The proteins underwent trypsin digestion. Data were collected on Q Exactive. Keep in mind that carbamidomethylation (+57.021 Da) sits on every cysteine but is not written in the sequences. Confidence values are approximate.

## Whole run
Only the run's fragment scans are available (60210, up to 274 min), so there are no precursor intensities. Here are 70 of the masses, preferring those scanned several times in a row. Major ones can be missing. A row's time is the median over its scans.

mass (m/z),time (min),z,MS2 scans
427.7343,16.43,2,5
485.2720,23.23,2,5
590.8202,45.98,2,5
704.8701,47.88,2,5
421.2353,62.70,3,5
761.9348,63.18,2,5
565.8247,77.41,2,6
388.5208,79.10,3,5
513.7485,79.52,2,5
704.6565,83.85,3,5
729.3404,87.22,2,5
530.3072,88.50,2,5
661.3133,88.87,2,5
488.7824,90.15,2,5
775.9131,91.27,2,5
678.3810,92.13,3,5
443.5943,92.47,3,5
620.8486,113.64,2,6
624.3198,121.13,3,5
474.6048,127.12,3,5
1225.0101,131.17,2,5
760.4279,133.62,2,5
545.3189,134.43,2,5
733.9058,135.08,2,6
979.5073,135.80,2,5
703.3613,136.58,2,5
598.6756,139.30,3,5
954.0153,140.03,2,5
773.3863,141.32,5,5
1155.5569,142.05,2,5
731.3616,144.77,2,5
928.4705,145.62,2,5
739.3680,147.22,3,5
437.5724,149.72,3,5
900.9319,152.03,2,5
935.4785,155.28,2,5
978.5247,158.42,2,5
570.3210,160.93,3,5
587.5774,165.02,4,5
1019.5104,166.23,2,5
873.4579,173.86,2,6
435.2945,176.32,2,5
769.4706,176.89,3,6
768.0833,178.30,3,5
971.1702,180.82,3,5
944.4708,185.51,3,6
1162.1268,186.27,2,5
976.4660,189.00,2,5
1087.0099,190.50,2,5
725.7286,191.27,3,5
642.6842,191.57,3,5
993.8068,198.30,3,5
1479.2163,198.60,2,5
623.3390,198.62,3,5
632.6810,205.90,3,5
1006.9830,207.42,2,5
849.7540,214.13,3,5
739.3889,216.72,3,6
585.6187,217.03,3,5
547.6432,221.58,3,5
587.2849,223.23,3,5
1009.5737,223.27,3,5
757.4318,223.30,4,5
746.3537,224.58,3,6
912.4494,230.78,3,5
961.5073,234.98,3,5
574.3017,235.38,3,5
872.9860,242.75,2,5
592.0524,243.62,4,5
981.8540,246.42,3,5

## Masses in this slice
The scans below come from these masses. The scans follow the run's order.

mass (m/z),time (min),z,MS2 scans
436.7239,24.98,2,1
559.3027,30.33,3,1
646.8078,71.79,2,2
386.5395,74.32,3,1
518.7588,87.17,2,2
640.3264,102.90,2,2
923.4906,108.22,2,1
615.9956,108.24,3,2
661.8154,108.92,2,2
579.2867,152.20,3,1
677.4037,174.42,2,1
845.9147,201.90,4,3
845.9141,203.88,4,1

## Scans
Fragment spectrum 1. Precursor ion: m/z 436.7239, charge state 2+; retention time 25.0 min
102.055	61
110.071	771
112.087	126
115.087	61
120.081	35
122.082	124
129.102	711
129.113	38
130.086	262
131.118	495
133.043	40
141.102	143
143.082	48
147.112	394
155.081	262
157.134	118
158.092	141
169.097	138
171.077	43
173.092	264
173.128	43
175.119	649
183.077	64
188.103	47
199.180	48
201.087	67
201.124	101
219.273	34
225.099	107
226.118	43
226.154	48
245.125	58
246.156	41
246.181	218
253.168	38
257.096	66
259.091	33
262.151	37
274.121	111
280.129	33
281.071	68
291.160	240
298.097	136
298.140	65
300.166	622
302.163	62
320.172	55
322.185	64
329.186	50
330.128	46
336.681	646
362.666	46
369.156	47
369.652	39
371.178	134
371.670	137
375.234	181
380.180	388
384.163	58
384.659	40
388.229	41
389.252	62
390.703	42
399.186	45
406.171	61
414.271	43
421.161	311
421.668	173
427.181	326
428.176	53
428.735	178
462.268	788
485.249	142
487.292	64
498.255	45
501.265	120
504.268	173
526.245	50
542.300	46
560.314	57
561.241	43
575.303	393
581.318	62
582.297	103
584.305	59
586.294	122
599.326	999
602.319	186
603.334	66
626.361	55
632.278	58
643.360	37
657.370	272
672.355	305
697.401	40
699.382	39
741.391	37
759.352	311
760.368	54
Ion assignments:
110.071 H immonium
112.087 R-NH3 immonium
129.113 R immonium
133.043 C(cam) immonium
158.092 y1-NH3
175.119 y1
245.125 y2-NH3
262.151 y2
274.121 b2
291.160 y5-H2O^2
300.166 y5^2
371.178 y6-H2O^2
371.670 y6-NH3^2
375.234 y3
380.180 y6^2
462.268 y4
581.318 y5-H2O
582.297 y5-NH3
599.326 y5
759.352 y6
Best match: LCHSISR
Match probability: 95%

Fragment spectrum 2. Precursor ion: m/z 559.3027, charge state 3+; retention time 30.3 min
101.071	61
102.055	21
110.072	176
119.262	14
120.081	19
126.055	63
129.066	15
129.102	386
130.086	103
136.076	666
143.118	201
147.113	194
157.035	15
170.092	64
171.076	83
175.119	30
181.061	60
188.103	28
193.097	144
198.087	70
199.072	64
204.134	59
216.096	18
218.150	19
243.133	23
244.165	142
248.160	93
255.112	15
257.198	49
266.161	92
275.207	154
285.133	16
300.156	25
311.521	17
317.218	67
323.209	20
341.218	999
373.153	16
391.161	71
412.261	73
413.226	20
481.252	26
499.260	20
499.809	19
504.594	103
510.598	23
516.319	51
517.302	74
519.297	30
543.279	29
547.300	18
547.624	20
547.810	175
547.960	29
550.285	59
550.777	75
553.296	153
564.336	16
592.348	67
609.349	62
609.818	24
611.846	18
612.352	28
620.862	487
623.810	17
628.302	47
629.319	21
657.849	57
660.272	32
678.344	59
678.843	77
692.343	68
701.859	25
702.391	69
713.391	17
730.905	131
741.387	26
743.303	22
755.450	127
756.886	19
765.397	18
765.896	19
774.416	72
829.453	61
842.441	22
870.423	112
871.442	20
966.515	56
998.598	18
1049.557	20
Ion assignments:
101.071 a1
110.072 H immonium
120.081 F immonium
129.102 y1-H2O
130.086 y1-NH3
136.076 Y immonium
147.113 y1
188.103 a2
198.087 b2-H2O
199.072 b2-NH3
216.096 b2
244.165 int. TK[+14.0157]
255.112 b3-H2O
257.198 y2-H2O
266.161 int. HK
275.207 y2
285.133 int. FH
323.209 int. TK[+14.0157]P-H2O
341.218 int. TK[+14.0157]P
412.261 y3
413.226 int. FHK
481.252 int. PVFH
499.809 y8^2
550.285 b11-H2O^2
550.777 b11-NH3^2
553.296 precursor-H2O^3
592.348 y10^2
609.349 int. PVFHK
611.846 y11-H2O^2
612.352 y11-NH3^2
620.862 y11^2
623.810 b12-H2O^2
660.272 b7-H2O
692.343 b13-H2O^2
702.391 y12^2
730.905 y13^2
755.450 y6
756.886 b14-NH3^2
765.397 b14^2
765.896 y14-NH3^2
774.416 y14^2
998.598 y8
Best match: QSGYGGQTK[+14.0157]PVFHKK
Match probability: 90%

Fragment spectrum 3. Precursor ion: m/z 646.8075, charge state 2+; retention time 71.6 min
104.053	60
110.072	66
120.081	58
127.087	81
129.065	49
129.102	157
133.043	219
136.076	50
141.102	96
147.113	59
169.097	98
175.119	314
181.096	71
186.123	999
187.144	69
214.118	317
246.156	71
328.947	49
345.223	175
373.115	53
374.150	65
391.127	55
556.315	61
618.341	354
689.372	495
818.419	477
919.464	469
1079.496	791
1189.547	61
Ion assignments:
104.053 M immonium
129.065 int. AG
133.043 C(cam) immonium
175.119 y1
186.123 a2
214.118 b2
373.115 int. CTE-H2O
374.150 b3
391.127 int. CTE
618.341 y6
689.372 y7
818.419 y8
919.464 y9
1079.496 y10
Best match: NVCTEAGMAAIR
Match probability: 99%

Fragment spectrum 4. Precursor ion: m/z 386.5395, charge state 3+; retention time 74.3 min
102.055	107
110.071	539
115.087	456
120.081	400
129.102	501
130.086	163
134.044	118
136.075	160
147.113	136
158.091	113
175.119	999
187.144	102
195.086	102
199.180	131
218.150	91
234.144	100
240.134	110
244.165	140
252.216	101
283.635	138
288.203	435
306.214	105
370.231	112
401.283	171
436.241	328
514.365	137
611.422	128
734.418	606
Ion assignments: none
Best match: none found

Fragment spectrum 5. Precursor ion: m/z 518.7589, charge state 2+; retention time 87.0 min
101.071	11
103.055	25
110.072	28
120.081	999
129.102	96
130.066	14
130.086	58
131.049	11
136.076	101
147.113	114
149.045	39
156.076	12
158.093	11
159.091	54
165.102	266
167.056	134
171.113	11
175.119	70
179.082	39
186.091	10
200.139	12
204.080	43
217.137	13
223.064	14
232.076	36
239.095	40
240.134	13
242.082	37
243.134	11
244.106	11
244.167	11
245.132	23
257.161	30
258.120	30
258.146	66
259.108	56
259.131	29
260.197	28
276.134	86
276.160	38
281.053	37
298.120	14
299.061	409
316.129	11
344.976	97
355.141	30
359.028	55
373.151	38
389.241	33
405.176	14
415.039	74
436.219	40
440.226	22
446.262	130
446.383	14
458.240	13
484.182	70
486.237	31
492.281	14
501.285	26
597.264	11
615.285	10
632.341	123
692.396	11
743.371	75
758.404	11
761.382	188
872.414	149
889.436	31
Ion assignments:
101.071 Q immonium
120.081 F immonium
129.102 y1-H2O
130.086 y1-NH3
147.113 y1
159.091 W immonium
171.113 int. GL
243.134 int. LE
244.106 int. WG
258.120 b2-H2O
258.146 y2-H2O
259.108 b2-NH3
259.131 y2-NH3
276.134 b2
276.160 y2
298.120 int. EW-H2O
316.129 int. EW
355.141 int. EWG-H2O
373.151 int. EWG
389.241 y3
405.176 b3
436.219 y7-H2O^2
446.262 y4
486.237 int. EWGL
632.341 y5
743.371 y6-H2O
761.382 y6
872.414 y7-NH3
889.436 y7
Best match: FQEWGLEK
Match probability: 99%

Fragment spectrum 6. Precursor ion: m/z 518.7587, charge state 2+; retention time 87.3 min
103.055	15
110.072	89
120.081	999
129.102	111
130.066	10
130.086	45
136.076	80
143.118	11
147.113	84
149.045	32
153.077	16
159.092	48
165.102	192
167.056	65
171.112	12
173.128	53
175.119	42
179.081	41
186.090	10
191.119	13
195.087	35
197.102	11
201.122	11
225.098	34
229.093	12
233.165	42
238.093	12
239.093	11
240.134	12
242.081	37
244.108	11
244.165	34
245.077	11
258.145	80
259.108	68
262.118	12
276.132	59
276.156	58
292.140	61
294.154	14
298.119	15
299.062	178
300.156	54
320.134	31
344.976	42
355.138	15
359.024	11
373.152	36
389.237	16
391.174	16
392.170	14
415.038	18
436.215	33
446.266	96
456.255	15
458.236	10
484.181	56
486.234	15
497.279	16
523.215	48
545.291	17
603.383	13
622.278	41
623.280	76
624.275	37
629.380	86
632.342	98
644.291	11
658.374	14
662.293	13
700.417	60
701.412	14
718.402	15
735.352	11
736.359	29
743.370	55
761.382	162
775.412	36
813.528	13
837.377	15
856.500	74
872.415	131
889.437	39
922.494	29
The same precursor as scan 5 and at about the same time. The peaks in common include scan 5's b2, y1, y2, y3, y4, y5, y6 and y7.
Ion assignments:
120.081 F immonium
129.102 y1-H2O
130.086 y1-NH3
143.118 int. GL-CO
147.113 y1
159.092 W immonium
171.112 int. GL
244.108 int. WG
258.145 y2-H2O
259.108 b2-NH3
276.132 b2
276.156 y2
300.156 int. GLE
355.138 int. EWG-H2O
373.152 int. EWG
389.237 y3
436.215 y7-H2O^2
446.266 y4
486.234 int. EWGL
632.342 y5
743.370 y6-H2O
761.382 y6
872.415 y7-NH3
889.437 y7
Best match: FQEWGLEK
Match probability: 99%

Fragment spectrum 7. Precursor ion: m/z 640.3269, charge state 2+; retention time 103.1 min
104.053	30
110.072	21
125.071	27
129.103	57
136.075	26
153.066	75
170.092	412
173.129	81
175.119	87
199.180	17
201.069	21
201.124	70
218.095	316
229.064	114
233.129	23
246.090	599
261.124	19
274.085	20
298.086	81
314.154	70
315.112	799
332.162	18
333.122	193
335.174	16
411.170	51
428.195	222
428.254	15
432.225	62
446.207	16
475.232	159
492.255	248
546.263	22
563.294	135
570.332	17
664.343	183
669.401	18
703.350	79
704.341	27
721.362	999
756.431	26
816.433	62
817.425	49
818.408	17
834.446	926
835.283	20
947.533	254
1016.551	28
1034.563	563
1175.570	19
Ion assignments: none
Best match: unidentified

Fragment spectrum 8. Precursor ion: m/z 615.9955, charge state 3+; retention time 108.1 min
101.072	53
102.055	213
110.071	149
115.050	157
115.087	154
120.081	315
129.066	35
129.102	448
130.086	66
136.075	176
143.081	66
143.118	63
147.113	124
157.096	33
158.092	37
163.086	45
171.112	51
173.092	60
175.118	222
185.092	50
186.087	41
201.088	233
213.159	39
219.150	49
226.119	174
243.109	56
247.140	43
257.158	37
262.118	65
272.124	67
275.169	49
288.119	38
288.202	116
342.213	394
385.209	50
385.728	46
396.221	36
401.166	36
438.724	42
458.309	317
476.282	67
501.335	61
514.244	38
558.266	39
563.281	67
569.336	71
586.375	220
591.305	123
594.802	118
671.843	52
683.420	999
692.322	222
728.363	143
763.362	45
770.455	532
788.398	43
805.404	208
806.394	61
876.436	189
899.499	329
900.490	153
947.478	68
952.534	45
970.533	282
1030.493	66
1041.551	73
Ion assignments:
101.072 Q immonium
102.055 E immonium
115.087 int. AA-CO
136.075 Y immonium
143.081 int. AA
143.118 int. GL-CO
157.096 int. SP-CO
158.092 y1-NH3
171.112 int. GL
173.092 int. EA-CO
175.118 y1
185.092 int. SP
186.087 int. QG
201.088 int. EA
226.119 int. PQ
272.124 int. EAA
288.119 int. AES
288.202 y2
342.213 y6^2
385.209 int. AAEL
385.728 y7^2
396.221 int. PQGL
401.166 int. EAAE
438.724 b8^2
458.309 y4
563.281 b5
569.336 y5-NH3
586.375 y5
683.420 y6
692.322 b6
770.455 y7
805.404 b7
876.436 b8
899.499 y8
947.478 b9
952.534 y9-H2O
970.533 y9
1041.551 y10
Best match: YKEAAELAAESPQGLLR
Match probability: 50%
Also possible: YKEAAELAAESPQGILR 50%

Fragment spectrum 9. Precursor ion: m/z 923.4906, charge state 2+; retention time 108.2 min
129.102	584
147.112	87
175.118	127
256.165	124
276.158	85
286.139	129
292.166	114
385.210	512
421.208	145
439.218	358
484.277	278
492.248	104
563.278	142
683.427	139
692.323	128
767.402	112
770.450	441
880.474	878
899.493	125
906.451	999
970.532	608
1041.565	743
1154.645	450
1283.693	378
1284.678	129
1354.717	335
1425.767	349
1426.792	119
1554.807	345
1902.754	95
Ion assignments:
175.118 y1
256.165 int. LAA
292.166 b2
385.210 int. AAEL
421.208 b3
492.248 b4
563.278 b5
692.323 b6
770.450 y7
899.493 y8
970.532 y9
1041.565 y10
1154.645 y11
1283.693 y12
1425.767 y14
1554.807 y15
Best match: YKEAAELAAESPQGLLR
Match probability: 50%
Also possible: YKEAAELAAESPQGILR 50%

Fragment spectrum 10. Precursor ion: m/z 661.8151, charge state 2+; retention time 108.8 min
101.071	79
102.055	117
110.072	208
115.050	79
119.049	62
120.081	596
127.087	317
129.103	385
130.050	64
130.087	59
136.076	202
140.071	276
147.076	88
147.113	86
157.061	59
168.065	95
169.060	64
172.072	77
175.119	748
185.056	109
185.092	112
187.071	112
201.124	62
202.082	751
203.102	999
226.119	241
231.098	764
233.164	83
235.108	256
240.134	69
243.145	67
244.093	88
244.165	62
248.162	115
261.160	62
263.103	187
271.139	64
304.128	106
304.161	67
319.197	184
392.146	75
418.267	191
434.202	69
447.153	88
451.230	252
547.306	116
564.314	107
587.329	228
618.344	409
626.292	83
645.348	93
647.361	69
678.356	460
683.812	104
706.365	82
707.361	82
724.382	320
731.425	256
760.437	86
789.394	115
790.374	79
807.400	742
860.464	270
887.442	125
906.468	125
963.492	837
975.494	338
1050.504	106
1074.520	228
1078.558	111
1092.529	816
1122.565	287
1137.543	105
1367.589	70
Ion assignments:
102.055 E immonium
120.081 F immonium
175.119 y1
203.102 a2
231.098 b2
304.161 y2
434.202 y3-NH3
451.230 y3
564.314 y4
678.356 y5
906.468 y7
963.492 y8
1074.520 y9-H2O
1092.529 y9
Best match: TEEGLDNLFER
Match probability: 99%

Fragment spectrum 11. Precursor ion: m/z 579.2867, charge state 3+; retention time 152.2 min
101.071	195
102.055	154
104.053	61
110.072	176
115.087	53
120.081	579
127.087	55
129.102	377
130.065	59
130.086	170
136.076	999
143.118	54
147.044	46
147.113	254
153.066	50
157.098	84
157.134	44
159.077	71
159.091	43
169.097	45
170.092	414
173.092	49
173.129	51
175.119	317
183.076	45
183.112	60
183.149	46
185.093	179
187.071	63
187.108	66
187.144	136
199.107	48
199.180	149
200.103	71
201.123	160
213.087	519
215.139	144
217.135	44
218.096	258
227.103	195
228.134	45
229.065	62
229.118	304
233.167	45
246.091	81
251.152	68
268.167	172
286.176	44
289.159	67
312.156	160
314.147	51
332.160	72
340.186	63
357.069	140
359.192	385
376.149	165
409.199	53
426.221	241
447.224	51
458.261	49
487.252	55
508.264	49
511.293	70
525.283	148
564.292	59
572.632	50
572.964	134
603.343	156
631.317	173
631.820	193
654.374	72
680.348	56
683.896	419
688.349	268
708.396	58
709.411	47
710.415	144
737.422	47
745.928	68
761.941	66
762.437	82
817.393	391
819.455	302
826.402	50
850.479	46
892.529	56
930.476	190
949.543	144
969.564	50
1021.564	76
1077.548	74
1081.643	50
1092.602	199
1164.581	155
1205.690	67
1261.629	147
Ion assignments:
102.055 E immonium
110.072 H immonium
120.081 F immonium
136.076 Y immonium
175.119 y1
289.159 y2
312.156 int. PDV
314.147 int. PSF-H2O
332.160 int. PSF
376.149 b3
409.199 y6^2
426.221 y3
508.264 y4-NH3
525.283 y4
631.317 y10^2
631.820 y10^2 iso1
688.349 y5
817.393 y6
930.476 y7
1077.548 y8
1164.581 y9
1261.629 y10
Best match: YPDVPSFLEYVHNR
Match probability: 99%

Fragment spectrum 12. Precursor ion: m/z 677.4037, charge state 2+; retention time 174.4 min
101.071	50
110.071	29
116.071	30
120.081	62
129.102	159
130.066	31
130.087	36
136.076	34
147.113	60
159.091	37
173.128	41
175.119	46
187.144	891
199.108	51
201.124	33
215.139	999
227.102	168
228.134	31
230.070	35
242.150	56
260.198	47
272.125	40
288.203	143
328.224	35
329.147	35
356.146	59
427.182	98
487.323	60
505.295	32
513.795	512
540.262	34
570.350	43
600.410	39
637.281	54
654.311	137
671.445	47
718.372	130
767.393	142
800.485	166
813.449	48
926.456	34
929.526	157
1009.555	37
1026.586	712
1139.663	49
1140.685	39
Ion assignments:
129.102 y1-H2O
130.087 y1-NH3
147.113 y1
187.144 a2
199.108 int. PE-CO
215.139 b2
227.102 int. PE
228.134 int. LN
260.198 y2
328.224 b3
356.146 int. PEE
427.182 int. PEEA
487.323 y4
513.795 y9^2
540.262 int. PEEAL
600.410 y5
654.311 int. PEEALN
671.445 y6
800.485 y7
929.526 y8
1009.555 y9-NH3
1026.586 y9
1139.663 y10
Best match: TLLPEEALNILK
Match probability: 99%

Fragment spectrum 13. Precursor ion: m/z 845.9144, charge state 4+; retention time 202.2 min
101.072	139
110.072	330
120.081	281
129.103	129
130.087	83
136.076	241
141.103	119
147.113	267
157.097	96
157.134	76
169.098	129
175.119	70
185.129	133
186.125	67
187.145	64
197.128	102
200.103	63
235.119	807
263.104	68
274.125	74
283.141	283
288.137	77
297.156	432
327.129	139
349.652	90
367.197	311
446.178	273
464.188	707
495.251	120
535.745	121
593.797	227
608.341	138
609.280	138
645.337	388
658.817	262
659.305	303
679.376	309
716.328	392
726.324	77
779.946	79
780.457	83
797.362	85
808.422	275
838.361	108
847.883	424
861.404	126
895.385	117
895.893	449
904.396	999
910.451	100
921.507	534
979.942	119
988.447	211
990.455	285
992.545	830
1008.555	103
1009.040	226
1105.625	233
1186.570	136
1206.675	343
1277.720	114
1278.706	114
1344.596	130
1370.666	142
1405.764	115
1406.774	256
Ion assignments:
101.072 Q immonium
110.072 H immonium
120.081 F immonium
129.103 y1-H2O
130.087 y1-NH3
136.076 Y immonium
141.103 int. PA-CO
147.113 y1
157.134 int. LA-CO
169.098 int. PA
185.129 int. LA
200.103 int. AQ
235.119 b2
263.104 int. DF
283.141 int. NPA
297.156 int. PAQ
327.129 int. DNP
349.652 b7^2
367.197 y3
446.178 b5-H2O
464.188 b5
495.251 y4
535.745 b10^2
608.341 y5
609.280 b11^2
658.817 b12^2
659.305 b18^3
679.376 y6
716.328 b13^2
797.362 b8
808.422 y7
838.361 b15-H2O^2
895.385 b16-H2O^2
895.893 b16-NH3^2
904.396 b16^2
910.451 b9
921.507 y8
988.447 b18^2
992.545 y9
1105.625 y10
1206.675 y11
1277.720 y12
1405.764 y13
Best match: HPGGDPHVLCFVDFDNPAQATLALEALQGYK
Match probability: 99%

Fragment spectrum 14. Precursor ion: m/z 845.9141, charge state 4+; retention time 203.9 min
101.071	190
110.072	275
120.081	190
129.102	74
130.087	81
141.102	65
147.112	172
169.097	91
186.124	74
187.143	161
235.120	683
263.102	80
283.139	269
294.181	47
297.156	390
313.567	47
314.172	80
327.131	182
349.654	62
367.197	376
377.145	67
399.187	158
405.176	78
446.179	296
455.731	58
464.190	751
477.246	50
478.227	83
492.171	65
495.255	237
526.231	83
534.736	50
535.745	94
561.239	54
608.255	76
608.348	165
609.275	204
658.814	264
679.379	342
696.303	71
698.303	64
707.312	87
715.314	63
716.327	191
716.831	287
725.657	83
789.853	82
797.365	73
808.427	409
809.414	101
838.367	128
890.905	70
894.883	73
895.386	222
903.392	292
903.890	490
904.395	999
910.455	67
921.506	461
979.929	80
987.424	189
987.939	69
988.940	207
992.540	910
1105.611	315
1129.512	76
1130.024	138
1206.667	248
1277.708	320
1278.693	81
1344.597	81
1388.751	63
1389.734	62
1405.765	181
The same precursor as scan 13, but 2 min later. Shared peaks include scan 13's y6, y7, y8, y9, y10, y11, y12 and y13.
Ion assignments:
101.071 Q immonium
110.072 H immonium
120.081 F immonium
129.102 y1-H2O
130.087 y1-NH3
141.102 int. PA-CO
147.112 y1
169.097 int. PA
235.120 b2
263.102 int. DF
283.139 int. NPA
297.156 int. PAQ
314.172 int. ALE
327.131 int. DNP
349.654 b7^2
367.197 y3
377.145 int. FDN
399.187 b8^2
446.179 b5-H2O
455.731 b9^2
464.190 b5
477.246 y4-H2O
478.227 y4-NH3
492.171 int. DFDN
495.255 y4
535.745 b10^2
561.239 b6
608.348 y5
609.275 b11^2
658.814 b12^2
679.379 y6
698.303 b7
707.312 b13-H2O^2
716.327 b13^2
716.831 b13^2 iso1
725.657 b20^3
789.853 b14^2
797.365 b8
808.427 y7
838.367 b15-H2O^2
895.386 b16-H2O^2
904.395 b16^2
910.455 b9
921.506 y8
979.929 b18-NH3^2
992.540 y9
1105.611 y10
1129.512 b21-H2O^2
1206.667 y11
1277.708 y12
1388.751 y13-NH3
1405.765 y13
Best match: HPGGDPHVLCFVDFDNPAQATLALEALQGYK
Match probability: 99%

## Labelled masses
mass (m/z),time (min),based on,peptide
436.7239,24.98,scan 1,LCHSISR
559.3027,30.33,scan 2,QSGYGGQTK[+14.0157]PVFHKK
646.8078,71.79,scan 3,NVCTEAGMAAIR
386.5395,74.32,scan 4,no label
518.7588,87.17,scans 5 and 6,FQEWGLEK
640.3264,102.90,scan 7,no label
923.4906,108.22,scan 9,YKEAAELAAESPQGLLR (I or L uncertain)
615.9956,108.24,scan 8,YKEAAELAAESPQGLLR (I or L uncertain)
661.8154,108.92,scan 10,TEEGLDNLFER
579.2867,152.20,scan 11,YPDVPSFLEYVHNR
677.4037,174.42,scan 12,TLLPEEALNILK
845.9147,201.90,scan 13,HPGGDPHVLCFVDFDNPAQATLALEALQGYK
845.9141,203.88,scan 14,HPGGDPHVLCFVDFDNPAQATLALEALQGYK